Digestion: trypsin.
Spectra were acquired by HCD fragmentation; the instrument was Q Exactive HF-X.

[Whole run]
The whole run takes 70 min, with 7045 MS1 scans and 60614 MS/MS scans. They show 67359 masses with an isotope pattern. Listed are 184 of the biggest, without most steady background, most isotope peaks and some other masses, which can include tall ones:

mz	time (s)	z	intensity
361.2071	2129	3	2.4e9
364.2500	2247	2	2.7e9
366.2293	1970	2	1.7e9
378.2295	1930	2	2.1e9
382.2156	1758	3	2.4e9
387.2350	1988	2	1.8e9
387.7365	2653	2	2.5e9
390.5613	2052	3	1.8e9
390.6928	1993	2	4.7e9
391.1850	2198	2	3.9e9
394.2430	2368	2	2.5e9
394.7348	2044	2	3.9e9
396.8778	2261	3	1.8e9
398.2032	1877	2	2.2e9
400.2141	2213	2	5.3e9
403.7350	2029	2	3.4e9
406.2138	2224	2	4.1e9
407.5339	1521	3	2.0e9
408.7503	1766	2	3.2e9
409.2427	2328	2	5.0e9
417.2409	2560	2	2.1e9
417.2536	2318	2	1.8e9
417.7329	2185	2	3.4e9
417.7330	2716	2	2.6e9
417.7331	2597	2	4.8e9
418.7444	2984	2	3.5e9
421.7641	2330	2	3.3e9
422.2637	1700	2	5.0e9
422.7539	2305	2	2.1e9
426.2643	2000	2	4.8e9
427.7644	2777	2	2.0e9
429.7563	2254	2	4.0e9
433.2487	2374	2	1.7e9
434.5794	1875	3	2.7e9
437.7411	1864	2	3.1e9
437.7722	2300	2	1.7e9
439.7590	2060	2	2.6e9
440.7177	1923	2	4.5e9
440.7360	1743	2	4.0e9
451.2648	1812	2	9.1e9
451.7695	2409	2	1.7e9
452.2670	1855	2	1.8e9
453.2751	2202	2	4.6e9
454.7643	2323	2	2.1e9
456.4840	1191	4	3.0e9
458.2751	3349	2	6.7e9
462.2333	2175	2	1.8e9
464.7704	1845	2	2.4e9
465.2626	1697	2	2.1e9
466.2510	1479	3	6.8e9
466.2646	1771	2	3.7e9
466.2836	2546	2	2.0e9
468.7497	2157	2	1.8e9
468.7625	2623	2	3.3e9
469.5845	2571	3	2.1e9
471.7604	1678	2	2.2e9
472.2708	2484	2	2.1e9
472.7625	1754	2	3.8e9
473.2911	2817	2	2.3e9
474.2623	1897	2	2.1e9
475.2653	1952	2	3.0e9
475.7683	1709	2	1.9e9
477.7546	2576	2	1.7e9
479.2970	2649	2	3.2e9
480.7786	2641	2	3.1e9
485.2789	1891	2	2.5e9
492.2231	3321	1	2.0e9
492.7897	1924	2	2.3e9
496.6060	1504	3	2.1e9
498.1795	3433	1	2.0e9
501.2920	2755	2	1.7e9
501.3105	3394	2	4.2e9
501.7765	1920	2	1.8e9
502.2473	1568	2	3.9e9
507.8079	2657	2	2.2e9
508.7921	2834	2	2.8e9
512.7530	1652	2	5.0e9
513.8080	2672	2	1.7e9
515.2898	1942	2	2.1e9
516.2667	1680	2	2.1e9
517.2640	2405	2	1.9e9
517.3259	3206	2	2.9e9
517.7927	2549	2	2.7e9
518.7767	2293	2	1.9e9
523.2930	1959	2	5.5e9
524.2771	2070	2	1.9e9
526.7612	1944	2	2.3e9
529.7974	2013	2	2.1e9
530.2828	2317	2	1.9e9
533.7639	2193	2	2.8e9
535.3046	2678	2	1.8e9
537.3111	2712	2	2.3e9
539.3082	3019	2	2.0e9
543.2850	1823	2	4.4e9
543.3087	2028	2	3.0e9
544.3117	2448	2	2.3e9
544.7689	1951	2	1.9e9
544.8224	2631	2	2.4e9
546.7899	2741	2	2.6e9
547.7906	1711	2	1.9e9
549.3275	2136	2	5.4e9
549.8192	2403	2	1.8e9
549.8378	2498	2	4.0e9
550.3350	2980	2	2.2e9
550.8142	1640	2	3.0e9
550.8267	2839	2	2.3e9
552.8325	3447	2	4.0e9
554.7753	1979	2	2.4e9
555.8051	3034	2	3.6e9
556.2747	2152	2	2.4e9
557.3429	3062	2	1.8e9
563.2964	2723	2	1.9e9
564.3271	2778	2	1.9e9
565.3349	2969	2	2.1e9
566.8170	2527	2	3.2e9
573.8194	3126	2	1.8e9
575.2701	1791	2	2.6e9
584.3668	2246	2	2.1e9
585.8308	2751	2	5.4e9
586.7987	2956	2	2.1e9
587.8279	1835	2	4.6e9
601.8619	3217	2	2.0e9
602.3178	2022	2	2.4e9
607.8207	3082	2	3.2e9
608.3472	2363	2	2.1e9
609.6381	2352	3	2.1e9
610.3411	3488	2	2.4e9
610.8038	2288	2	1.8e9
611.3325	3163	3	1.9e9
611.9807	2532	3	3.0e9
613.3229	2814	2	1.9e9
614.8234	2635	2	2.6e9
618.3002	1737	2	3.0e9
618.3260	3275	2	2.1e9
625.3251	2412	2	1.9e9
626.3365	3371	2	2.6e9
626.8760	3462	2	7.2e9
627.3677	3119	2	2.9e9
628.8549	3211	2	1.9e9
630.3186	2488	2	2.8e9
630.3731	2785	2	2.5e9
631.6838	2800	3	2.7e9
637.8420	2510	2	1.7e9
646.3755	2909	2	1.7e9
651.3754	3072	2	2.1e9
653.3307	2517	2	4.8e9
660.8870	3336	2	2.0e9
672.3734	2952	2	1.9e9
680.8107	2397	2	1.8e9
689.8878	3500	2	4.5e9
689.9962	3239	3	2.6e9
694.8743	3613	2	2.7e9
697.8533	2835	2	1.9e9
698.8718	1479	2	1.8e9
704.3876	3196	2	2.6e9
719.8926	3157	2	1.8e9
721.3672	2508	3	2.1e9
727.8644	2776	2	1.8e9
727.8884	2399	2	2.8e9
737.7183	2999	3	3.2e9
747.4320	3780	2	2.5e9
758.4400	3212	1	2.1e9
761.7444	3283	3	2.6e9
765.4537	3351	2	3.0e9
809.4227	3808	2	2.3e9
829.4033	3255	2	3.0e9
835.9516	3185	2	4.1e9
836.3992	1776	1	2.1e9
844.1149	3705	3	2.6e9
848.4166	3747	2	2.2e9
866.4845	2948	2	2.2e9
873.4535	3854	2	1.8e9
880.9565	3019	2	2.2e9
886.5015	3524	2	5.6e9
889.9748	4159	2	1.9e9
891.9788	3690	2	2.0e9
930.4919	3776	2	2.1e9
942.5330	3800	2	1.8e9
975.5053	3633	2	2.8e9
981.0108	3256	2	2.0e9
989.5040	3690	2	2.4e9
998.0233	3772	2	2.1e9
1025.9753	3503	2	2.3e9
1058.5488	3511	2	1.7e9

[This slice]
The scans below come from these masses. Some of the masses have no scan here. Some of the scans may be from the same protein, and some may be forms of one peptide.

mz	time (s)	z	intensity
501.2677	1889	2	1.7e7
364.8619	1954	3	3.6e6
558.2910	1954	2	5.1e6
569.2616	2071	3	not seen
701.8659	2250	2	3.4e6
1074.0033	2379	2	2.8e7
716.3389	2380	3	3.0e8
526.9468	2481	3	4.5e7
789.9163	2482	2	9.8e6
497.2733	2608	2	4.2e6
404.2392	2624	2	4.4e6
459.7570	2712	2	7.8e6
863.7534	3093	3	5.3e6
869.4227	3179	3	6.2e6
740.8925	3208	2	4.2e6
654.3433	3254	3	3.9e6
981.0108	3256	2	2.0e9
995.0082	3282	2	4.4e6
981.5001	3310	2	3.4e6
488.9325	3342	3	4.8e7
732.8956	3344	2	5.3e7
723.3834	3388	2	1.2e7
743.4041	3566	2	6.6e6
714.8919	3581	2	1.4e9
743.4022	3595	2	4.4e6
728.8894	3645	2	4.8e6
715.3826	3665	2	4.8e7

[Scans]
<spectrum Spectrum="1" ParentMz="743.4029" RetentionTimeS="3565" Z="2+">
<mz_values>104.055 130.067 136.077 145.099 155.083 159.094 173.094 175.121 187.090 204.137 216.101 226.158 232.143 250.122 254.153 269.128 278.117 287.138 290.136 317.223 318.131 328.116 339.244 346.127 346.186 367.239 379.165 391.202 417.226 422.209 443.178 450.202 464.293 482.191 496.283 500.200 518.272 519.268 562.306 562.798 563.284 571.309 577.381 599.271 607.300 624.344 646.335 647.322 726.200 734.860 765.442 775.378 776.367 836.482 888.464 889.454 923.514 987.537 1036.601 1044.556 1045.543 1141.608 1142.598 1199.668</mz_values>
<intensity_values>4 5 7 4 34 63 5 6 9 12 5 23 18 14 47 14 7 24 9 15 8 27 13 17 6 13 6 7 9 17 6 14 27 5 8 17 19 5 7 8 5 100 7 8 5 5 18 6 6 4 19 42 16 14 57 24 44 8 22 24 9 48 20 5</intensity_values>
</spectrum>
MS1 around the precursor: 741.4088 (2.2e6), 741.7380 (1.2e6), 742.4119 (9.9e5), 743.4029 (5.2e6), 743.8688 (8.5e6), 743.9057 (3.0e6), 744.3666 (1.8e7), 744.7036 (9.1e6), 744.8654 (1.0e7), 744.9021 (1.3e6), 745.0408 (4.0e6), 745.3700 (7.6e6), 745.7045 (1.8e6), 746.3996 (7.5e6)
Call: not identified

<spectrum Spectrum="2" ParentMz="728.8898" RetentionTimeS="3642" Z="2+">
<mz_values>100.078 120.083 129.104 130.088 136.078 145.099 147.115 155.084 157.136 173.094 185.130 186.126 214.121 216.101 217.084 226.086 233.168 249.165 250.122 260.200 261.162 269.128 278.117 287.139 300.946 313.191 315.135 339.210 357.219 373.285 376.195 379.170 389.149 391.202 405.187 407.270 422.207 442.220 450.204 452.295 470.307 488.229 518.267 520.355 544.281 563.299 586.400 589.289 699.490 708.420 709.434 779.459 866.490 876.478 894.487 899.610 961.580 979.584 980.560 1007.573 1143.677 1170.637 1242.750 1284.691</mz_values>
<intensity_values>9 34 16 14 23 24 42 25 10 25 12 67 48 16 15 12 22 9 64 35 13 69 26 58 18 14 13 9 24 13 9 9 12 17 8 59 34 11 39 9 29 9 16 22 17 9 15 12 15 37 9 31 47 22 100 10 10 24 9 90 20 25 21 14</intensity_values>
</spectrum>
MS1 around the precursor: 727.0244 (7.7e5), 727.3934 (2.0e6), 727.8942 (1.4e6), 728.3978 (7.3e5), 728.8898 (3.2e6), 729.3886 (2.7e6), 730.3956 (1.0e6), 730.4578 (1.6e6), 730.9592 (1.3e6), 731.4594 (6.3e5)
Call: ATNYLS[+27.9949]AGMIFLK - high, 90%
From: Phosphoketolase family protein (C122C_1576, A0A9Q3SWF7)
Assigned peaks: imm(F) 120.083, y1-H2O+ 129.104, y1-NH3+ 130.088, imm(Y) 136.078, a2+ 145.099, y1+ 147.115, b2-H2O+ 155.084, b2+ 173.094, TN internal 216.101, IF-CO internal 233.168, NY-CO internal 250.122, y2+ 260.200, IF internal 261.162, b3-H2O+ 269.128, NY internal 278.117, b3+ 287.139, NYL internal 391.202, y3+ 407.270, a4+ 422.207, b4+ 450.204, y4+ 520.355, y6+ 708.420, y7+ 779.459, y8-H2O+ 876.478, y8+ 894.487, y9+ 1007.573, y10+ 1170.637, y11+ 1284.691

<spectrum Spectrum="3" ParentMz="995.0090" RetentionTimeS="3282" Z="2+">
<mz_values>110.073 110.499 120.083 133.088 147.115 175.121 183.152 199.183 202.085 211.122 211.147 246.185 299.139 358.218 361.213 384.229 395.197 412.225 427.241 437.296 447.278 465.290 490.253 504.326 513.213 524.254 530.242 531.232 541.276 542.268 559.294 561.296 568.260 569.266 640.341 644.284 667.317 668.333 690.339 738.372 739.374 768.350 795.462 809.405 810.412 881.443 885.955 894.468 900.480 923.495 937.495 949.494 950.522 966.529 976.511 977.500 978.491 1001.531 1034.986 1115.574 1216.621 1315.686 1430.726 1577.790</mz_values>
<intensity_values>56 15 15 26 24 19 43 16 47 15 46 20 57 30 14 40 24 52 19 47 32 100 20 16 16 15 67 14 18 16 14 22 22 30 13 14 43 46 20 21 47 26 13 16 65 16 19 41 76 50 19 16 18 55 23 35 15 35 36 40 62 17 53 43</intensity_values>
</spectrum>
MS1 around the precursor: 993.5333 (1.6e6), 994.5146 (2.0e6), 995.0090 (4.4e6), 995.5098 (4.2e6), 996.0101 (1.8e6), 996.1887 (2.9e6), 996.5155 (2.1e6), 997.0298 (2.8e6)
Call: SNPLFS[+27.9949]VTNTPIEAEDVK - high, 90%
From: Phosphoketolase family protein (C122C_1576, A0A9Q3SWF7)
Assigned peaks: imm(F) 120.083, y1+ 147.115, b2+ 202.085, y2+ 246.185, b3+ 299.139, PLF internal 358.218, y3+ 361.213, a4+ 384.229, b4-NH3+ 395.197, b4+ 412.225, y4+ 490.253, b5-NH3+ 542.268, b5+ 559.294, y5+ 561.296, y6+ 690.339, y16-NH3++ 885.955, y16++ 894.468, y8+ 900.480, y9+ 1001.531, y10+ 1115.574, y11+ 1216.621, y12+ 1315.686, y13+ 1430.726, y14+ 1577.790

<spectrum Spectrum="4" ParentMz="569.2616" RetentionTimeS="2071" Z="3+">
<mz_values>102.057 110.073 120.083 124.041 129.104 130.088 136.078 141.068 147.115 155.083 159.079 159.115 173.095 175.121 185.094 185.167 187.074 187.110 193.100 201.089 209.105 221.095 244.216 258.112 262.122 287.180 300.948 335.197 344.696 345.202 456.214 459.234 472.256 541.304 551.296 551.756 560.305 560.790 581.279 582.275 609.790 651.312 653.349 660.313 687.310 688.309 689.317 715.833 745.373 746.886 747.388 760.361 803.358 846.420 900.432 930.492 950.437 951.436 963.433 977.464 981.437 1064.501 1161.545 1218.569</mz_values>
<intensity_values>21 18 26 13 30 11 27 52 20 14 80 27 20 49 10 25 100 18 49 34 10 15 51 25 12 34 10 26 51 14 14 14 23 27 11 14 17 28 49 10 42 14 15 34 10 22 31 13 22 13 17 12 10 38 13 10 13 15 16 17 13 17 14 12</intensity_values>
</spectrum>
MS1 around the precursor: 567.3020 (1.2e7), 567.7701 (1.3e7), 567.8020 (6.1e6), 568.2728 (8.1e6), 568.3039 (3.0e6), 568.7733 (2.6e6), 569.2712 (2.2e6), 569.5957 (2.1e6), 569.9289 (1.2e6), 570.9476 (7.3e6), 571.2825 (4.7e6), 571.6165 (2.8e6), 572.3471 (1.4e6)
Call: GEAETGPSMTSWHSTK - very high, 99%
From: Phosphoketolase family protein (C122C_1576, A0A9Q3SWF7)
Assigned peaks: imm(E) 102.057, imm(H) 110.073, y1-H2O+ 129.104, y1-NH3+ 130.088, y1+ 147.115, a2+ 159.079, b2+ 187.074, b3+ 258.112, y3+ 335.197, y4+ 472.256, y10++ 581.279, y11++ 609.790, y12-H2O++ 651.312, y12++ 660.313, y13-H2O++ 715.833, y6+ 745.373, y14++ 760.361, y7+ 846.420, y8+ 977.464, y9+ 1064.501, y10+ 1161.545, y11+ 1218.569

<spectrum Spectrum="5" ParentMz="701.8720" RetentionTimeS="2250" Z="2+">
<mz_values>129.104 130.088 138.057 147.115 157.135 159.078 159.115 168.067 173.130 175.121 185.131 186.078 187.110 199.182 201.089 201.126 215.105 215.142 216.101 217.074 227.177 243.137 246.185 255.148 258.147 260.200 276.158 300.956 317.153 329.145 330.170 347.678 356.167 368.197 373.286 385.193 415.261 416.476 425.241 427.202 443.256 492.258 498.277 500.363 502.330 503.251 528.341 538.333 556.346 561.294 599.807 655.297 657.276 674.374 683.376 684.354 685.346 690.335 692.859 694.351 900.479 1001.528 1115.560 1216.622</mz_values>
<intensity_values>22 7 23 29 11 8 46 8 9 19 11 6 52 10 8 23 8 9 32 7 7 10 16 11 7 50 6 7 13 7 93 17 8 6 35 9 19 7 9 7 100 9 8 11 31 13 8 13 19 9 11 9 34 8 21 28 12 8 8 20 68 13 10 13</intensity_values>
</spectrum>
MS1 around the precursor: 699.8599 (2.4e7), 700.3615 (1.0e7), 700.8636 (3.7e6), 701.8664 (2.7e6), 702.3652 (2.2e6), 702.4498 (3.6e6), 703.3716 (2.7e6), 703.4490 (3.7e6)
Compared with scan 3, this peptide measures about 586.27 Da lighter. The peaks in common include scan 3's y1+, y2+, y5+, y6+, y8+, y9+ and y11+.
Call: SVTNTPIEAEDVK - high, 90%
From: Phosphoketolase family protein (C122C_1576, A0A9Q3SWF7)
Assigned peaks: y1-H2O+ 129.104, y1-NH3+ 130.088, y1+ 147.115, a2+ 159.115, b2+ 187.110, y2+ 246.185, y9-H2O++ 492.258, b5+ 503.251, y5+ 561.294, y11-H2O++ 599.807, PIEAED internal 655.297, y6+ 690.335, prec-H2O++ 692.859, y8+ 900.479, y9+ 1001.528, y11+ 1216.622

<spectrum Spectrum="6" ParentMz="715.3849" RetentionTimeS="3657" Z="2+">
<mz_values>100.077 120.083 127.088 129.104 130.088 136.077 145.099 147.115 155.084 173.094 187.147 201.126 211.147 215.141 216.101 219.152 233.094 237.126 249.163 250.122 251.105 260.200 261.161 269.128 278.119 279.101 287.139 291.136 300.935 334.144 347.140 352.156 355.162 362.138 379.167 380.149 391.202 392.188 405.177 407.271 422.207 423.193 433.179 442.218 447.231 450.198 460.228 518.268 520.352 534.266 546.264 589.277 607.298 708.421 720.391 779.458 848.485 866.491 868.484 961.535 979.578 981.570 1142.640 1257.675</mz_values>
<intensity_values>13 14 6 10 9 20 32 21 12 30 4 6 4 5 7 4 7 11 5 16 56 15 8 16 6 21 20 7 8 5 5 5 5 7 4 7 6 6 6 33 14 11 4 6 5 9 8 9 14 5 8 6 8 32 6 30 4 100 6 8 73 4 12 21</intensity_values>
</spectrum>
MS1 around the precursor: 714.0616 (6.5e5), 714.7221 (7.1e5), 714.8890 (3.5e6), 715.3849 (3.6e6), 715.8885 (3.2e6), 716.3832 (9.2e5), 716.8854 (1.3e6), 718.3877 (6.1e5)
Call: ATNYLSAGMIFLK as its M+1 isotope - high, 85%
From: Phosphoketolase family protein (C122C_1576, A0A9Q3SWF7)
Assigned peaks: imm(F) 120.083, y1-H2O+ 129.104, y1-NH3+ 130.088, imm(Y) 136.077, a2+ 145.099, y1+ 147.115, b2-H2O+ 155.084, b2+ 173.094, LS internal 201.126, TN internal 216.101, NY-CO internal 250.122, y2+ 260.200, IF internal 261.161, b3-H2O+ 269.128, NY internal 278.119, b3+ 287.139, SAGM internal 347.140, TNY internal 379.167, NYL internal 391.202, y3+ 407.271, b4-NH3+ 433.179, y4+ 520.352, b5-NH3+ 546.264, y6+ 708.421, y7+ 779.458, y8-H2O+ 848.485, y8+ 866.491, y9+ 979.578, y10+ 1142.640

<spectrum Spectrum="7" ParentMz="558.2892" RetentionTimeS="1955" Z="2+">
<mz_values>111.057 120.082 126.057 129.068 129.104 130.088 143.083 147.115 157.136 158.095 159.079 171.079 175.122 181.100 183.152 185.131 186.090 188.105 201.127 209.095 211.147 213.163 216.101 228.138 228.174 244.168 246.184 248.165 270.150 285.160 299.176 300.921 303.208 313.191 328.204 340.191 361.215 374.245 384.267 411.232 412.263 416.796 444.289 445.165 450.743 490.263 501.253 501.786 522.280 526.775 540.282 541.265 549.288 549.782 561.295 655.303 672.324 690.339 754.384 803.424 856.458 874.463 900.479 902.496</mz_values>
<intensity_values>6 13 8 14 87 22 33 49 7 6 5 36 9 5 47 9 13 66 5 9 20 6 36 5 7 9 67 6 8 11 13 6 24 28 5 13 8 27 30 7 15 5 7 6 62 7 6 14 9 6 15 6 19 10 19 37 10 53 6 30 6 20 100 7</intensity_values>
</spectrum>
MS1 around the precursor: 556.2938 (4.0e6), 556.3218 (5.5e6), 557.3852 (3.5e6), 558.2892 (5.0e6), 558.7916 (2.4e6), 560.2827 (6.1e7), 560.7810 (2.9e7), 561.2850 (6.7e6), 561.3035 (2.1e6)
Relative to scan 5, the neutral mass is about 287.17 Da lighter. Shared peaks include that scan's y1+, y2+, y5+, y6+ and y8+.
Call: NTPIEAEDVK - very high, 99%
From: Phosphoketolase family protein (C122C_1576, A0A9Q3SWF7)
Assigned peaks: y1-H2O+ 129.104, y1-NH3+ 130.088, y1+ 147.115, PI-CO internal 183.152, a2+ 188.105, PI internal 211.147, b2+ 216.101, y2-H2O+ 228.174, y2+ 246.184, a3+ 285.160, PIE internal 340.191, y3+ 361.215, PIEA internal 411.232, EAED internal 445.165, y8++ 450.743, prec-H2O++ 549.288, prec-NH3++ 549.782, y5+ 561.295, PIEAED internal 655.303, y6-H2O+ 672.324, y6+ 690.339, y7+ 803.424, y8+ 900.479

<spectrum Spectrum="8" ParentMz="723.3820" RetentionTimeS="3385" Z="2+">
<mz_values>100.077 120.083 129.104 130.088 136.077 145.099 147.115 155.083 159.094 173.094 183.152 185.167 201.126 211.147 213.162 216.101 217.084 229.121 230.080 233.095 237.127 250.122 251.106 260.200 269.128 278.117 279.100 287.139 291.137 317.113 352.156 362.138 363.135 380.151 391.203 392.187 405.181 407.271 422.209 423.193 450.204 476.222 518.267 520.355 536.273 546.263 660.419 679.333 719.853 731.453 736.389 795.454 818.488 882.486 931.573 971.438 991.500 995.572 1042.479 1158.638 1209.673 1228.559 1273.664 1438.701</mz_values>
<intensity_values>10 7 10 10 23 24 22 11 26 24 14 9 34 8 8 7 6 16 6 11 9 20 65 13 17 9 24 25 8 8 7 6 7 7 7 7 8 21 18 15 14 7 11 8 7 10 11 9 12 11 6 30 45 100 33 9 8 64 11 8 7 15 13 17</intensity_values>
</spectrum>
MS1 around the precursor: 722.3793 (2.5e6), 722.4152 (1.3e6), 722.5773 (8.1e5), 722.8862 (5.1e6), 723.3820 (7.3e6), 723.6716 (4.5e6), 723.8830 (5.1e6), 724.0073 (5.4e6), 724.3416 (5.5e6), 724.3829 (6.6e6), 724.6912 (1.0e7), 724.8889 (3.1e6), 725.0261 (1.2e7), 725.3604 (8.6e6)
Call: ATNYLSAGM[+15.9949]IFLK as its M+1 isotope - high, 85%
From: Phosphoketolase family protein (C122C_1576, A0A9Q3SWF7)
Assigned peaks: imm(F) 120.083, y1-H2O+ 129.104, y1-NH3+ 130.088, imm(Y) 136.077, a2+ 145.099, y1+ 147.115, b2-H2O+ 155.083, b2+ 173.094, LS internal 201.126, TN internal 216.101, NY-CO internal 250.122, y2+ 260.200, b3-H2O+ 269.128, NY internal 278.117, b3+ 287.139, SAGM[+15.9949] internal 363.135, NYL internal 391.203, y3+ 407.271, a4+ 422.209, b4+ 450.204, y4+ 520.355, b5-NH3+ 546.263, y6-CH4SO+ 660.419, y7-CH4SO+ 731.453, y7+ 795.454, y8-CH4SO+ 818.488, y8+ 882.486, y9-CH4SO+ 931.573, y9+ 995.572, y10+ 1158.638

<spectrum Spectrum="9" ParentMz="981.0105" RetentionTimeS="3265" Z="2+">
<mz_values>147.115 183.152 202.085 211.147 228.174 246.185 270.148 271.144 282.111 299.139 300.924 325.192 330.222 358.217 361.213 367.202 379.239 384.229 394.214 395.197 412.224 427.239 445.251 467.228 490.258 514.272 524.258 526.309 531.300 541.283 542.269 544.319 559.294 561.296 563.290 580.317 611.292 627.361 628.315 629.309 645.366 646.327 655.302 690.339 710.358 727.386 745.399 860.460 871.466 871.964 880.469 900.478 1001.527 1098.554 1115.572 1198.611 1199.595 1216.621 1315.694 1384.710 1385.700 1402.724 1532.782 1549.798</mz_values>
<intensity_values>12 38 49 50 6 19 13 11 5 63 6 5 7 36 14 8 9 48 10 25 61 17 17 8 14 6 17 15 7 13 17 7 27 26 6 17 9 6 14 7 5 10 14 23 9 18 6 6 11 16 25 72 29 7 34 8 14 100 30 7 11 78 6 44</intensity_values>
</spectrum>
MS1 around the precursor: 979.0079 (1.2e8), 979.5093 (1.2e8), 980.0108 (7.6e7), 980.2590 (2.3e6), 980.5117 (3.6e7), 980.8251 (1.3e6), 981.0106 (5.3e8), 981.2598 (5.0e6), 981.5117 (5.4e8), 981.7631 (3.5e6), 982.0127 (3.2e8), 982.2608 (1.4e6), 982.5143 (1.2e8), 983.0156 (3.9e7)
Relative to scan 3, the neutral mass is about 28.00 Da lighter. Shared peaks include that scan's y4+, y5+, y6+, y8+, y9+, y10+, y11+ and y12+. Shifted by that mass, divided by the ion's charge: scan 3's y13+ to 1402.724, y14+ to 1549.798, y16++ to 880.469.
Call: SNPLFSVTNTPIEAEDVK - very high, 99%
From: Phosphoketolase family protein (C122C_1576, A0A9Q3SWF7)
Assigned peaks: y1+ 147.115, PL-CO internal 183.152, b2+ 202.085, PL internal 211.147, y2-H2O+ 228.174, y2+ 246.185, a3+ 271.144, b3-NH3+ 282.111, b3+ 299.139, NPL internal 325.192, PLF internal 358.217, y3+ 361.213, a4+ 384.229, b4-H2O+ 394.214, b4-NH3+ 395.197, b4+ 412.224, PLFS internal 445.251, y4+ 490.258, a5+ 531.300, b5-H2O+ 541.283, b5-NH3+ 542.269, PLFSV internal 544.319, b5+ 559.294, y5+ 561.296, b6-H2O+ 628.315, PLFSVT internal 645.366, b6+ 646.327, PIEAED internal 655.302, y6+ 690.339, b7-H2O+ 727.386, b7+ 745.399, y16-H2O++ 871.466, y16-NH3++ 871.964, y16++ 880.469, y8+ 900.478, y9+ 1001.527, y10-NH3+ 1098.554, y10+ 1115.572, y11-H2O+ 1198.611, y11-NH3+ 1199.595, y11+ 1216.621, y12+ 1315.694, y13-H2O+ 1384.710, y13-NH3+ 1385.700, y13+ 1402.724, y14+ 1549.798

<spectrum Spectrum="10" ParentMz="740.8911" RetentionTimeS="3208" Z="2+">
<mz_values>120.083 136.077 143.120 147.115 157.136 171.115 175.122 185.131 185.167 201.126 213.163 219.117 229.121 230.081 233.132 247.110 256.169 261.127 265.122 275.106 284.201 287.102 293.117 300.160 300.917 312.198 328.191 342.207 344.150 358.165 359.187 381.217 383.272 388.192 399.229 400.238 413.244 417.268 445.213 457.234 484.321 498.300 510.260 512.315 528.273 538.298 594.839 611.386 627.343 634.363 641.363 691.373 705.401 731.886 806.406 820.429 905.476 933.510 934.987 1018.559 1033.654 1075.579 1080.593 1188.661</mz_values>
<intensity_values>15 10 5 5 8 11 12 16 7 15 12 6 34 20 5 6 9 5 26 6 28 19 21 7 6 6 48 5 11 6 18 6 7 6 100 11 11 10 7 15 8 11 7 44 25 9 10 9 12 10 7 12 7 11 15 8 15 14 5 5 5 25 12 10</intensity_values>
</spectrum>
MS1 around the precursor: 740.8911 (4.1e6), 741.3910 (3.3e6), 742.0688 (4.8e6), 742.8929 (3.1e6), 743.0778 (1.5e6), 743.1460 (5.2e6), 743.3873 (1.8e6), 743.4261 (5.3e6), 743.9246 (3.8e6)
Call: EYLGLVDKWW[+15.9949]R - low, 40%; else EYLGLVDKW[+15.9949]WR - very low, 30%
From: Phosphoketolase family protein (C122C_1576, A0A9Q3SWF7), if the peptide is right
Assigned peaks for the first candidate: imm(Y) 136.077, y1+ 175.122, a2+ 265.122, b2-H2O+ 275.106, LGL internal 284.201, b2+ 293.117, LVD internal 328.191, y2-H2O+ 359.187, LGLV internal 383.272, b3-H2O+ 388.192, b4-H2O+ 445.213, y8++ 538.298, y9++ 594.839, y4+ 691.373, prec-H2O++ 731.886, y5+ 806.406, y6+ 905.476, y7+ 1018.559, y8+ 1075.579, y9+ 1188.661

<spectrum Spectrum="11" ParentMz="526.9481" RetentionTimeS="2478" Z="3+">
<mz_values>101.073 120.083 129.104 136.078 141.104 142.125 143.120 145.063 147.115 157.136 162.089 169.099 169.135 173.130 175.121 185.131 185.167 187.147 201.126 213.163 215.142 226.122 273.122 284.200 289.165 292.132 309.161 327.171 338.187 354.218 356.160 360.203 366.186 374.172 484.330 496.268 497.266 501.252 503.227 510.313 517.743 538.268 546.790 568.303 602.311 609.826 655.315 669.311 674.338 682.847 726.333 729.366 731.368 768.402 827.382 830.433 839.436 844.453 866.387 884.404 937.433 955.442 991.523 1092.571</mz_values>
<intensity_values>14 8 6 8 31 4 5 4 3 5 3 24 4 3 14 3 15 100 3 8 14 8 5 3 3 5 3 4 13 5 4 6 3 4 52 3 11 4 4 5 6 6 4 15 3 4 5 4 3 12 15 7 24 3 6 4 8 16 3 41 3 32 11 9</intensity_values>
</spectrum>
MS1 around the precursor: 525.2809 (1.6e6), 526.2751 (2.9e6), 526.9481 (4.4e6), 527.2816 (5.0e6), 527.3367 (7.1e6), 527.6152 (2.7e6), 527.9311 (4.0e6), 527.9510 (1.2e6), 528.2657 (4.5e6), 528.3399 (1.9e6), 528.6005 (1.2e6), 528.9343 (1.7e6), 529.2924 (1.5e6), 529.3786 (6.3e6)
Call: TISGQTFLYAHANR - very high, 99%
From: Phosphoketolase family protein (C122C_1576, A0A9Q3SWF7)
Assigned peaks: imm(Q) 101.073, imm(F) 120.083, imm(Y) 136.078, SG internal 145.063, IS-CO internal 173.130, y1+ 175.121, a2+ 187.147, IS internal 201.126, b2+ 215.142, SGQ internal 273.122, y2+ 289.165, y3+ 360.203, y6++ 366.186, SGQT internal 374.172, y8++ 496.268, y4+ 497.266, y9++ 546.790, y5+ 568.303, y10-NH3++ 602.311, y12-NH3++ 674.338, y12++ 682.847, y6+ 731.368, y7+ 844.453, y8+ 991.523, y9+ 1092.571

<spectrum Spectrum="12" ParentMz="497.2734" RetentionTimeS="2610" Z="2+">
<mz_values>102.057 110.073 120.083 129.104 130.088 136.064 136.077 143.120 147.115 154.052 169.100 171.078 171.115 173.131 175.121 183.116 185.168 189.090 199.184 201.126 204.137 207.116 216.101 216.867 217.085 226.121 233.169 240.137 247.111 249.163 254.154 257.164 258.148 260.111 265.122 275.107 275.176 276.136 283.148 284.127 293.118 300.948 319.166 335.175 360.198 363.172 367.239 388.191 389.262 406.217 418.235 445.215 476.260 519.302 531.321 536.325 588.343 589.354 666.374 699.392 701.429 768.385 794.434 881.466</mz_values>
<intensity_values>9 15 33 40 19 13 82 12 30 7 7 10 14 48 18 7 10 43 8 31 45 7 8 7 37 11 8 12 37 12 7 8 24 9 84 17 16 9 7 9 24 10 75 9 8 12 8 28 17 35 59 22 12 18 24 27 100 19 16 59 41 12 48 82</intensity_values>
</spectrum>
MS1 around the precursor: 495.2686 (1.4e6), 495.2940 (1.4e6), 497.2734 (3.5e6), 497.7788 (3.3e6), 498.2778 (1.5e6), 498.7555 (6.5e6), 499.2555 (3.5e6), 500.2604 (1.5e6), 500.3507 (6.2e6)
Call: EYLGLVD[+57.0215]K - moderate, 75%
From: Phosphoketolase family protein (C122C_1576, A0A9Q3SWF7), if the peptide is right
Assigned peaks: a1+ 102.057, y1-H2O+ 129.104, y1-NH3+ 130.088, imm(Y) 136.077, y1+ 147.115, a2+ 265.122, b2-H2O+ 275.107, b2+ 293.118, y2+ 319.166, b3-H2O+ 388.191, y3+ 418.235, b4-H2O+ 445.215, y4+ 531.321, y5+ 588.343, y6+ 701.429

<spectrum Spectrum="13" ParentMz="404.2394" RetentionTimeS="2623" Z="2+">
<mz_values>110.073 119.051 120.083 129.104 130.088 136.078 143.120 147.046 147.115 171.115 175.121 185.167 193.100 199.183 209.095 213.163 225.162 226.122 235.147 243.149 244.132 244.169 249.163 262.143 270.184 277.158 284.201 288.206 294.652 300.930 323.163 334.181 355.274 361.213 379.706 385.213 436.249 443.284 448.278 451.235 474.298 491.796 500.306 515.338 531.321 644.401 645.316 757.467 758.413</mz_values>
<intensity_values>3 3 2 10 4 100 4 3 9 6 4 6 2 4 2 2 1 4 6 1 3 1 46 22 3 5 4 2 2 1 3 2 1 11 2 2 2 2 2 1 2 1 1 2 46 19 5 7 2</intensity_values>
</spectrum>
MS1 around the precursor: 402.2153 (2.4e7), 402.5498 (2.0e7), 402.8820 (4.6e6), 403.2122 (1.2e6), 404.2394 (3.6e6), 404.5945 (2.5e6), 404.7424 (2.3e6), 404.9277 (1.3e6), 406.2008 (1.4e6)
Call: YLGLVDK - very high, 99%
From: Phosphoketolase family protein (C122C_1576, A0A9Q3SWF7)
Assigned peaks: y1-H2O+ 129.104, y1-NH3+ 130.088, imm(Y) 136.078, LG-CO internal 143.120, y1+ 147.115, LG internal 171.115, LV-CO internal 185.167, LV internal 213.163, y2-H2O+ 244.132, a2+ 249.163, y2+ 262.143, GLV internal 270.184, b2+ 277.158, LGL internal 284.201, b3+ 334.181, y3+ 361.213, GLVD internal 385.213, y4+ 474.298, y5+ 531.321, y6+ 644.401

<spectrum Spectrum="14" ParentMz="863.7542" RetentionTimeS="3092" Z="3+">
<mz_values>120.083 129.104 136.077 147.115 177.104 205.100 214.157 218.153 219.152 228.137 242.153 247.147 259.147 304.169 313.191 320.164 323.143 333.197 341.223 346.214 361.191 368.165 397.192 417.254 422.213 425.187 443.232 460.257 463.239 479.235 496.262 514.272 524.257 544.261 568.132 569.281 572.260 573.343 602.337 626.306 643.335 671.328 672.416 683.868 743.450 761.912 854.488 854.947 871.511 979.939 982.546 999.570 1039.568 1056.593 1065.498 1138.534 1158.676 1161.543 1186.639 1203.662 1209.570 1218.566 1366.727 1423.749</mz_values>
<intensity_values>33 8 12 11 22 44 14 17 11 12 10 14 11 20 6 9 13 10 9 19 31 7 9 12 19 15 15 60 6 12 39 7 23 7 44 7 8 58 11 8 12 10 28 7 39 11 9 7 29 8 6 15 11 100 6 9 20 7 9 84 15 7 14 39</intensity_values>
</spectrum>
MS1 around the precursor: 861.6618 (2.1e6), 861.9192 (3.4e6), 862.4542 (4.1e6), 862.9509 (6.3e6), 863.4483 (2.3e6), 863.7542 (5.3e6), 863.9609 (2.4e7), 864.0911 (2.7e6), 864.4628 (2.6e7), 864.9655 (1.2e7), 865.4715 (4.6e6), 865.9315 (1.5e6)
Compared with scan 4, this peptide measures about 883.48 Da heavier. Shared peaks include that scan's y1+, y10+ and y11+.
Call: [-17.0265]-QIAFAVVGDGEAETGPSMTSWHSTK - low, 60%
From: Phosphoketolase family protein (C122C_1576, A0A9Q3SWF7), if the peptide is right
Assigned peaks: imm(F) 120.083, y1-H2O+ 129.104, y1+ 147.115, b4+ 443.232, b5-H2O+ 496.262, b5+ 514.272, y19-H2O++ 979.939, y22-H2O++ 1138.534, y10+ 1161.543, y11+ 1218.566
Likely co-fragmented peptide: GFVGYFGQQAVINQAK/2 at m/z 863.96, with b2+ 205.100, y2+ 218.153, b3+ 304.169, b4+ 361.191, y4+ 460.257, b5+ 524.257, y5+ 573.343, b6+ 671.328, y7+ 743.450, y8+ 871.511, y9+ 999.570, y10+ 1056.593, y11+ 1203.662, y12+ 1366.727, y13+ 1423.749

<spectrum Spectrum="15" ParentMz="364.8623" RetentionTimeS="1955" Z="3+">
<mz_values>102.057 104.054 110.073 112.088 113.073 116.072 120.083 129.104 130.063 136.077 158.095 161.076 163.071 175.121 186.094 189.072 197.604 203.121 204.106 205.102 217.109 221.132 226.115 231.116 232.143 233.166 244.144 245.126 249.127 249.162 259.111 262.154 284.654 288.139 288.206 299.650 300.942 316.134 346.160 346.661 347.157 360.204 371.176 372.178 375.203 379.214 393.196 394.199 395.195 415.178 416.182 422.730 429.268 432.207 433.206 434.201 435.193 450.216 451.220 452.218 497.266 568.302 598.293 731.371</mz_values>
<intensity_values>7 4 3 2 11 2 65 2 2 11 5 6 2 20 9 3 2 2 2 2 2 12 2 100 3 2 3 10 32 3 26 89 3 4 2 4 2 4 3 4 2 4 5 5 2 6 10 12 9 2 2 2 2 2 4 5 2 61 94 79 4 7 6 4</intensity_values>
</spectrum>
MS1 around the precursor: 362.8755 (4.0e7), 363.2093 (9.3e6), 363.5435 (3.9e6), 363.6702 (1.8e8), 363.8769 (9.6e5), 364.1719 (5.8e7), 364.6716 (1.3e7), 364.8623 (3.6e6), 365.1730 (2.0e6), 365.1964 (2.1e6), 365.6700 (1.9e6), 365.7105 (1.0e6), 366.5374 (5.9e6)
Relative to scan 11, the neutral mass is about 486.26 Da lighter. The peaks in common include that scan's y1+, y3+, y4+, y5+ and y6+.
Call: TFLYAHANR - very high, 99%
From: Phosphoketolase family protein (C122C_1576, A0A9Q3SWF7)
Assigned peaks: imm(H) 110.073, imm(R-NH3) 112.088, imm(F) 120.083, imm(Y) 136.077, y1-NH3+ 158.095, y1+ 175.121, a2+ 221.132, b2-H2O+ 231.116, b2+ 249.127, y5++ 284.654, y3+ 360.204, y7++ 422.730, b8-NH3++ 451.220, y4+ 497.266, y5+ 568.302, y6+ 731.371

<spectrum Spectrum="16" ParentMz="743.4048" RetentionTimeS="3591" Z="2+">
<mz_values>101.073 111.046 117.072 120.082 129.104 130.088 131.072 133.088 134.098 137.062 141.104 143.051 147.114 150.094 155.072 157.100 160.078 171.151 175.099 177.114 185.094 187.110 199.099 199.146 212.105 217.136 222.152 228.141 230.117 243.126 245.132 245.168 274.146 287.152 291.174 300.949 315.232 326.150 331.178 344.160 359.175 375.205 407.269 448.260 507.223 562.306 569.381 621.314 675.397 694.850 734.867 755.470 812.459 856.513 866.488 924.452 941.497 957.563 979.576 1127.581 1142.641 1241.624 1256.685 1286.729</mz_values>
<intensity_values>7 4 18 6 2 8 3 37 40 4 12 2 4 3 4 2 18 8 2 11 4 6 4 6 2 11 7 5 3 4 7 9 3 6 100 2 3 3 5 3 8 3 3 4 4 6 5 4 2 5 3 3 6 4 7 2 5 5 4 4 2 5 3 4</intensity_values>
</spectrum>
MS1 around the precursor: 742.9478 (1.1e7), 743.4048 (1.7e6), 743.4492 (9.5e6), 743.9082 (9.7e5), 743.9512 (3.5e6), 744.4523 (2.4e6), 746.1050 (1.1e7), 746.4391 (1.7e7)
Call: [+57.0215]-ATNYLSAGMIFLK - low, 40%
From: Phosphoketolase family protein (C122C_1576, A0A9Q3SWF7), if the peptide is right
Assigned peaks: a1+ 101.073, imm(F) 120.082, y1-H2O+ 129.104, y1-NH3+ 130.088, y1+ 147.114, b2-H2O+ 212.105, b2+ 230.117, b3-H2O+ 326.150, b3+ 344.160, y3+ 407.269, b4+ 507.223, y8+ 866.488, y9+ 979.576, y10+ 1142.641, y11+ 1256.685

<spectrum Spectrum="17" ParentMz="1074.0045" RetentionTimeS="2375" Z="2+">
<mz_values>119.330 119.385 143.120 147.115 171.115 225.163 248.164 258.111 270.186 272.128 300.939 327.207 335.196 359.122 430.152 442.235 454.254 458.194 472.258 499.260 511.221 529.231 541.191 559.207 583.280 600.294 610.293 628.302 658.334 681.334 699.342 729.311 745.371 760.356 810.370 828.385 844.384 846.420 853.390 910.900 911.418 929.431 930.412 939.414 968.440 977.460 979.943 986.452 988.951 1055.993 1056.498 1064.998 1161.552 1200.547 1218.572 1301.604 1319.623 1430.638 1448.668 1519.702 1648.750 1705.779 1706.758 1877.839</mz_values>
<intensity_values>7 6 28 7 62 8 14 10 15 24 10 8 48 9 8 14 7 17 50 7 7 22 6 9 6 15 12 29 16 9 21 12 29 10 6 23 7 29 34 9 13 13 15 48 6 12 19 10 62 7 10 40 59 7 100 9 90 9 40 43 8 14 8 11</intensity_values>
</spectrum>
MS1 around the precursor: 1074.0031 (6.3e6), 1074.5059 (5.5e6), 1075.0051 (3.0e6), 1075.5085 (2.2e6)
Compared with scan 4, this peptide measures about 441.23 Da heavier. Recurring here: scan 4's y3+, y4+, y6+, y7+, y8+, y10+, y11+ and y14++. Moved by the same mass: that scan's b2+ to 628.302 (b7+ here), b3+ to 699.342 (b8+ here).
Call: AVVGDGEAETGPSMTSWHSTK - very high, 99%
From: Phosphoketolase family protein (C122C_1576, A0A9Q3SWF7)
Assigned peaks: a2+ 143.120, y1+ 147.115, b2+ 171.115, y2+ 248.164, GEA internal 258.111, b3+ 270.186, VGD internal 272.128, b4+ 327.207, y3+ 335.196, GDGE internal 359.122, b5+ 442.235, y4+ 472.258, b6+ 499.260, b7-H2O+ 610.293, b7+ 628.302, y5+ 658.334, b8-H2O+ 681.334, b8+ 699.342, y6+ 745.371, y14++ 760.356, b9-H2O+ 810.370, b9+ 828.385, y16-H2O++ 844.384, y7+ 846.420, y16++ 853.390, y17++ 910.900, b10-H2O+ 911.418, b10+ 929.431, y18-H2O++ 930.412, y18++ 939.414, b11-H2O+ 968.440, y8+ 977.460, y19-H2O++ 979.943, b11+ 986.452, y19++ 988.951, prec-H2O++ 1064.998, y10+ 1161.552, y11+ 1218.572, y12-H2O+ 1301.604, y12+ 1319.623, y13+ 1448.668, y14+ 1519.702, y15+ 1648.750, y16+ 1705.779

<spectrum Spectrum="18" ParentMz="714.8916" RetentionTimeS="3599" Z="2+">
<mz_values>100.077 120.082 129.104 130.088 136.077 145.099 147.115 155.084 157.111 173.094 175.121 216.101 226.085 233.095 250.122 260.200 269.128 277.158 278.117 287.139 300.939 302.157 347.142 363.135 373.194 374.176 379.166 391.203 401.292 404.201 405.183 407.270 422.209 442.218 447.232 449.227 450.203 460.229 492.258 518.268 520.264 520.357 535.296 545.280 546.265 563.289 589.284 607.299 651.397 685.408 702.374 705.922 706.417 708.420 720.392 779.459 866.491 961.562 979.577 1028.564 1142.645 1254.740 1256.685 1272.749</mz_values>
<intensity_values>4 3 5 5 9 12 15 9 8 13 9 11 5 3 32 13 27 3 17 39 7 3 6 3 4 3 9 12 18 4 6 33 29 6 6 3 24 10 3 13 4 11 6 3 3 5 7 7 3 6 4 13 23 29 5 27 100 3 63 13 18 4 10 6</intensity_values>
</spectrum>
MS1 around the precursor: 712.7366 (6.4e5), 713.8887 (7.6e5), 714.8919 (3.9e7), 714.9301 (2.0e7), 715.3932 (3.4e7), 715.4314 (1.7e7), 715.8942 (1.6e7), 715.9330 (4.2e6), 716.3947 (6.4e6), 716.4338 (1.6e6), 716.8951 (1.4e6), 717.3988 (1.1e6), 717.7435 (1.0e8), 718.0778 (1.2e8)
Relative to scan 2, the neutral mass is about 28.00 Da lighter. The peaks in common include that scan's b3+, b4+, y1+, y2+, y3+, y4+, y6+ and y7+. Moved by the same mass: that scan's y8+ to 866.491, y9+ to 979.577, y10+ to 1142.645, y11+ to 1256.685.
Call: ATNYLSAGMIFLK - very high, 99%
From: Phosphoketolase family protein (C122C_1576, A0A9Q3SWF7)
Assigned peaks: imm(F) 120.082, y1-H2O+ 129.104, y1-NH3+ 130.088, imm(Y) 136.077, a2+ 145.099, y1+ 147.115, b2-H2O+ 155.084, b2+ 173.094, TN internal 216.101, NY-CO internal 250.122, y2+ 260.200, b3-H2O+ 269.128, YL internal 277.158, NY internal 278.117, b3+ 287.139, GMI internal 302.157, SAGM internal 347.142, AGMI internal 373.194, TNY internal 379.166, NYL internal 391.203, y3+ 407.270, a4+ 422.209, GMIF internal 449.227, b4+ 450.203, y4+ 520.357, a5+ 535.296, b5-H2O+ 545.280, b5-NH3+ 546.265, b5+ 563.289, y5+ 651.397, y6+ 708.420, y7+ 779.459, y8+ 866.491, y9-H2O+ 961.562, y9+ 979.577, y10+ 1142.645, y11+ 1256.685

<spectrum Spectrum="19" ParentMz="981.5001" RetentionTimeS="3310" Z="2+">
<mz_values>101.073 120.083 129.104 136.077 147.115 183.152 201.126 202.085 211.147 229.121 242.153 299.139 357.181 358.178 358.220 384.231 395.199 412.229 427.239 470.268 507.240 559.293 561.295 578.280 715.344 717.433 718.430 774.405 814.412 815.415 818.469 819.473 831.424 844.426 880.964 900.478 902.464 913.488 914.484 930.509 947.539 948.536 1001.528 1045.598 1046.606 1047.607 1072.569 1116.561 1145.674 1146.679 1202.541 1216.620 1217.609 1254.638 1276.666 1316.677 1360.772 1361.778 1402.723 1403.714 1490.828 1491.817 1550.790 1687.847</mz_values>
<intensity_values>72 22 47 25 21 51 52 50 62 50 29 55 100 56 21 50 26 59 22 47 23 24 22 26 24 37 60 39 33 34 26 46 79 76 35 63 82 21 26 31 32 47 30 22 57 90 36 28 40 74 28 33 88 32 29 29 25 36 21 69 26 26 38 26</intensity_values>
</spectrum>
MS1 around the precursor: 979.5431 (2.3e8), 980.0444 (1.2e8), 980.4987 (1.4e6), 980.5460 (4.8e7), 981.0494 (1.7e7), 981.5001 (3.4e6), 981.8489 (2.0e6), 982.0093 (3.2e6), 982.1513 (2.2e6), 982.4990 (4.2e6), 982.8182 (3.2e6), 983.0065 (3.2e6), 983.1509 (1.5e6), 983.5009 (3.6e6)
Against scan 9, this peptide measures about 0.98 Da heavier. Shared peaks include scan 9's b2+, b3+, b4+, b5+, y1+, y5+, y8+ and y9+. Shifted by that mass: scan 9's y10+ to 1116.561, y11+ to 1217.609, y12+ to 1316.677, y13+ to 1403.714, y14+ to 1550.790.
Call: SNPLFSVTN[+0.9840]TPIEAEDVK - very high, 99%
From: Phosphoketolase family protein (C122C_1576, A0A9Q3SWF7)
Assigned peaks: imm(F) 120.083, y1-H2O+ 129.104, y1+ 147.115, b2+ 202.085, b3+ 299.139, PLF internal 358.220, a4+ 384.231, b4-NH3+ 395.199, b4+ 412.229, b5+ 559.293, y5+ 561.295, y16++ 880.964, y8+ 900.478, y9+ 1001.528, y10+ 1116.561, y11+ 1217.609, y12+ 1316.677, y13+ 1403.714, y14+ 1550.790

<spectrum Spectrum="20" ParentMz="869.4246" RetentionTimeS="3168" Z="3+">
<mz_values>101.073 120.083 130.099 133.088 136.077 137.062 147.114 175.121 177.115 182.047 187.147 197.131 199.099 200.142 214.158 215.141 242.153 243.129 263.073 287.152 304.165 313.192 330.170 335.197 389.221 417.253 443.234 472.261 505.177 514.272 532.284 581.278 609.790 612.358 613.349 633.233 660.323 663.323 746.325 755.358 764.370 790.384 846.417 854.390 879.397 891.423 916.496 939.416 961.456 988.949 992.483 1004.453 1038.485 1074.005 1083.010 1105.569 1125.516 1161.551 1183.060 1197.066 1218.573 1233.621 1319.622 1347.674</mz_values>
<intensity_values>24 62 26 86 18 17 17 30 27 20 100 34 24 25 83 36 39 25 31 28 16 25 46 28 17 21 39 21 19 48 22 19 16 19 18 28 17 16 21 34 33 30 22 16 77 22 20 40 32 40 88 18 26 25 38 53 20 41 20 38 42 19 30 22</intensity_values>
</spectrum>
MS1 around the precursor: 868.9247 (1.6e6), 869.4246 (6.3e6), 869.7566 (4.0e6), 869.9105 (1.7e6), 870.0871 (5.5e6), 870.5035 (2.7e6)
Relative to scan 17, the neutral mass is about 459.26 Da heavier. Recurring here: that scan's y3+, y4+, y7+, y10+, y11+, y12+, y18++ and y19++.
Call: QIAFAVVGDGEAETGPSMTSWHSTK - very high, 99%
From: Phosphoketolase family protein (C122C_1576, A0A9Q3SWF7)
Assigned peaks: a1+ 101.073, imm(F) 120.083, y1+ 147.114, a2+ 214.158, b2+ 242.153, b3+ 313.192, y3+ 335.197, AFAV internal 389.221, FAVV internal 417.253, b4-NH3+ 443.234, y4+ 472.261, b5-NH3+ 514.272, y10++ 581.278, y11++ 609.790, b6-H2O+ 612.358, y7+ 846.417, y18++ 939.416, y19++ 988.949, y20++ 1038.485, y21++ 1074.005, y10+ 1161.551, y23++ 1183.060, y11+ 1218.573, y12+ 1319.622

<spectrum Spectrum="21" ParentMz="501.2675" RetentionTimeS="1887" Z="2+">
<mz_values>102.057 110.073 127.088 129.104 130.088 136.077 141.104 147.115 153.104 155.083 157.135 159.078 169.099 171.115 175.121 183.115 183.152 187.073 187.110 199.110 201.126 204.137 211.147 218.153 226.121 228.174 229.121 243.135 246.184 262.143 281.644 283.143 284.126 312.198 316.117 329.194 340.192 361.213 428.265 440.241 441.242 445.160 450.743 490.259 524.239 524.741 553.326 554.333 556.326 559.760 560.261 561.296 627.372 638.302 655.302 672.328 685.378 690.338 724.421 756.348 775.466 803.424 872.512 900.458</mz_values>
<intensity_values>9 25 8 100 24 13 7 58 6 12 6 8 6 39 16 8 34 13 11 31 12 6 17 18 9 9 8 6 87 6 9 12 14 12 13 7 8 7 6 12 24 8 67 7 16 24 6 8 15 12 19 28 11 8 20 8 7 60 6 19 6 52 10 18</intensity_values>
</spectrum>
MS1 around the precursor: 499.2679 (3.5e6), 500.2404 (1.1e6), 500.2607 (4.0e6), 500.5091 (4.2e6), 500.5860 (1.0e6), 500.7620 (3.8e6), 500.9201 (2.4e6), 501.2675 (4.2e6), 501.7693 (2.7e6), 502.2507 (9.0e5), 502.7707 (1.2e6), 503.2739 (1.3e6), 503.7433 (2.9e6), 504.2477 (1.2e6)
Against scan 7, this peptide measures about 114.04 Da lighter. Shared peaks include that scan's y1+, y2+, y3+, y5+, y6+, y7+ and y8++.
Call: TPIEAEDVK - very high, 99%
From: Phosphoketolase family protein (C122C_1576, A0A9Q3SWF7)
Assigned peaks: imm(E) 102.057, y1-H2O+ 129.104, y1-NH3+ 130.088, y1+ 147.115, a2+ 171.115, PI-CO internal 183.152, b2+ 199.110, PI internal 211.147, y2-H2O+ 228.174, IE internal 243.135, y2+ 246.184, b3+ 312.198, AED internal 316.117, PIE internal 340.192, y3+ 361.213, b4+ 441.242, EAED internal 445.160, y8++ 450.743, y4+ 490.259, y5+ 561.296, PIEAED internal 655.302, y6-H2O+ 672.328, y6+ 690.338, b7+ 756.348, y7+ 803.424

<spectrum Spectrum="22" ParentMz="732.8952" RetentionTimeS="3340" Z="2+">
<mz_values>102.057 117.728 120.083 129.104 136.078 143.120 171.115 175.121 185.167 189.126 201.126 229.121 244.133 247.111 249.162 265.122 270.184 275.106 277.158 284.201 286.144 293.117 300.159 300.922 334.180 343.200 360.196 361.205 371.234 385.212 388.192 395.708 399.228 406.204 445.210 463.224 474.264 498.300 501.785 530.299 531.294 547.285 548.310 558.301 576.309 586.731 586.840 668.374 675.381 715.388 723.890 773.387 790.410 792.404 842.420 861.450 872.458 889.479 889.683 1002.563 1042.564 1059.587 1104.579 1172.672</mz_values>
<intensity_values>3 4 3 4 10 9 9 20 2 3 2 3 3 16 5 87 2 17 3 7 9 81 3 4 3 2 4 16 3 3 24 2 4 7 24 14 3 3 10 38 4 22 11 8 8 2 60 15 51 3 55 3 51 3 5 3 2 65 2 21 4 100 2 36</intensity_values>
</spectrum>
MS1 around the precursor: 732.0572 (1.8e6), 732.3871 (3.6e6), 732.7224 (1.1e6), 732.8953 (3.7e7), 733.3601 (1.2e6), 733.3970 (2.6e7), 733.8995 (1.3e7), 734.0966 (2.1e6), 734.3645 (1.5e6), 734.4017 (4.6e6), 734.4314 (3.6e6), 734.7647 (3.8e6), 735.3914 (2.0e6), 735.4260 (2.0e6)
Call: EYLGLVDKWWR - very high, 99%
From: Phosphoketolase family protein (C122C_1576, A0A9Q3SWF7)
Assigned peaks: a1+ 102.057, imm(Y) 136.078, LG-CO internal 143.120, LG internal 171.115, y1+ 175.121, DK internal 244.133, YL-CO internal 249.162, a2+ 265.122, GLV internal 270.184, b2-H2O+ 275.106, YL internal 277.158, LGL internal 284.201, b2+ 293.117, YLG internal 334.180, VDK internal 343.200, y2+ 361.205, GLVD internal 385.212, b3-H2O+ 388.192, y5++ 395.708, b3+ 406.204, b4-H2O+ 445.210, b4+ 463.224, y7++ 501.785, y8++ 530.299, y3+ 547.285, b5-H2O+ 558.301, b5+ 576.309, y9++ 586.840, y10++ 668.374, b6+ 675.381, prec-H2O++ 723.890, y5-NH3+ 773.387, b7+ 790.410, y6-NH3+ 872.458, y6+ 889.479, y7+ 1002.563, y8-NH3+ 1042.564, y8+ 1059.587, b9+ 1104.579, y9+ 1172.672

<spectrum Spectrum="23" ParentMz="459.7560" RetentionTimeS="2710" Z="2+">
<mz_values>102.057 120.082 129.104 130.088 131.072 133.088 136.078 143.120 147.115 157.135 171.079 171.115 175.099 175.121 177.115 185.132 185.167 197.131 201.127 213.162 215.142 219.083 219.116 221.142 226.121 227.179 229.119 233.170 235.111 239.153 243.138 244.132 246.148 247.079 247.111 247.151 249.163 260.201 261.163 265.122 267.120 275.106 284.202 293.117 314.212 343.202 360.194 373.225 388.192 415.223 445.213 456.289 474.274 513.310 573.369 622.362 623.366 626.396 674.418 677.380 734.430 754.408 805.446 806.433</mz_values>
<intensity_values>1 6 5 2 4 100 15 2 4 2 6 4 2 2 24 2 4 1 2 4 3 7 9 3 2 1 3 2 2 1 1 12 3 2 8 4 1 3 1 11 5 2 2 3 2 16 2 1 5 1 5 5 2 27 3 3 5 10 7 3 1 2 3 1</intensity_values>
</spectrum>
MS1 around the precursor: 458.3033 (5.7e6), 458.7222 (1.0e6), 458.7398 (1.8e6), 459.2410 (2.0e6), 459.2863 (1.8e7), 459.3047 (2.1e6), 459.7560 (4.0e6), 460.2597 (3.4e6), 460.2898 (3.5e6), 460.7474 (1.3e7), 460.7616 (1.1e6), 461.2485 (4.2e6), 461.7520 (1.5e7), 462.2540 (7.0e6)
Compared with scan 22, this peptide measures about 546.28 Da lighter. Shared peaks include scan 22's b2+. Shifted by that mass: scan 22's y6+ to 343.202 (y3+ here), y7+ to 456.289 (y4+ here), y8+ to 513.310 (y5+ here), y9+ to 626.396 (y6+ here).
Call: EYLGLVD[-18.0106]K - high, 90%
From: Phosphoketolase family protein (C122C_1576, A0A9Q3SWF7)
Assigned peaks: a1+ 102.057, y1-H2O+ 129.104, y1-NH3+ 130.088, imm(Y) 136.078, y1+ 147.115, y2-H2O+ 226.121, y2+ 244.132, a2+ 265.122, b2-H2O+ 275.106, LGL internal 284.202, b2+ 293.117, y3+ 343.202, b3-H2O+ 388.192, b4-H2O+ 445.213, y4+ 456.289, y5+ 513.310, y6+ 626.396

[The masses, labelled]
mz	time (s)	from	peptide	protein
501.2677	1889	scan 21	TPIEAEDVK	Phosphoketolase family protein (A0A9Q3SWF7)
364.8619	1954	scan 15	TFLYAHANR	Phosphoketolase family protein (A0A9Q3SWF7)
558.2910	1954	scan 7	NTPIEAEDVK	Phosphoketolase family protein (A0A9Q3SWF7)
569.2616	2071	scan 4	GEAETGPSMTSWHSTK	Phosphoketolase family protein (A0A9Q3SWF7)
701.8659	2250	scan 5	SVTNTPIEAEDVK	Phosphoketolase family protein (A0A9Q3SWF7)
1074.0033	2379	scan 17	AVVGDGEAETGPSMTSWHSTK	Phosphoketolase family protein (A0A9Q3SWF7)
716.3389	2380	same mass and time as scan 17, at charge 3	AVVGDGEAETGPSMTSWHSTK	Phosphoketolase family protein (A0A9Q3SWF7)
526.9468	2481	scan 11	TISGQTFLYAHANR	Phosphoketolase family protein (A0A9Q3SWF7)
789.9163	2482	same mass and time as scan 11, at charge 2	TISGQTFLYAHANR	Phosphoketolase family protein (A0A9Q3SWF7)
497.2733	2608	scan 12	EYLGLVD[+57.0215]K (uncertain)	Phosphoketolase family protein (A0A9Q3SWF7), if the peptide is right
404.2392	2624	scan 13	YLGLVDK	Phosphoketolase family protein (A0A9Q3SWF7)
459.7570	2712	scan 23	EYLGLVD[-18.0106]K	Phosphoketolase family protein (A0A9Q3SWF7)
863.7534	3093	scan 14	[-17.0265]-QIAFAVVGDGEAETGPSMTSWHSTK (uncertain)	Phosphoketolase family protein (A0A9Q3SWF7), if the peptide is right
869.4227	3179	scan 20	QIAFAVVGDGEAETGPSMTSWHSTK	Phosphoketolase family protein (A0A9Q3SWF7)
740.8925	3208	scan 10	EYLGLVDKWW[+15.9949]R (only a guess)	Phosphoketolase family protein (A0A9Q3SWF7), if the peptide is right
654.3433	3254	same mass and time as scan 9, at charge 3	SNPLFSVTNTPIEAEDVK	Phosphoketolase family protein (A0A9Q3SWF7)
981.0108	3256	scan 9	SNPLFSVTNTPIEAEDVK	Phosphoketolase family protein (A0A9Q3SWF7)
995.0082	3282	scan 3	SNPLFS[+27.9949]VTNTPIEAEDVK	Phosphoketolase family protein (A0A9Q3SWF7)
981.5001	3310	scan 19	SNPLFSVTN[+0.9840]TPIEAEDVK	Phosphoketolase family protein (A0A9Q3SWF7)
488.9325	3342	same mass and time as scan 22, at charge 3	EYLGLVDKWWR	Phosphoketolase family protein (A0A9Q3SWF7)
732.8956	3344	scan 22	EYLGLVDKWWR	Phosphoketolase family protein (A0A9Q3SWF7)
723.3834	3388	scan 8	ATNYLSAGM[+15.9949]IFLK as its M+1 isotope	Phosphoketolase family protein (A0A9Q3SWF7)
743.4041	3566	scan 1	unknown	-
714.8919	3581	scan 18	ATNYLSAGMIFLK	Phosphoketolase family protein (A0A9Q3SWF7)
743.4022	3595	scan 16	[+57.0215]-ATNYLSAGMIFLK (only a guess)	Phosphoketolase family protein (A0A9Q3SWF7), if the peptide is right
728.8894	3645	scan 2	ATNYLS[+27.9949]AGMIFLK	Phosphoketolase family protein (A0A9Q3SWF7)
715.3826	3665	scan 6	ATNYLSAGMIFLK as its M+1 isotope	Phosphoketolase family protein (A0A9Q3SWF7)

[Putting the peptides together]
- Scans 2, 3, 4, 5, 6, 7, 8, 9, 11, 13, 15, 17, 18, 19, 20, 21, 22 and 23: 13 peptides of Phosphoketolase family protein (C122C_1576, A0A9Q3SWF7). These scans cover residues 8-49, 58-71 and 165-189 of its 817 residues. Scans 10, 12, 14 and 16 may belong here too.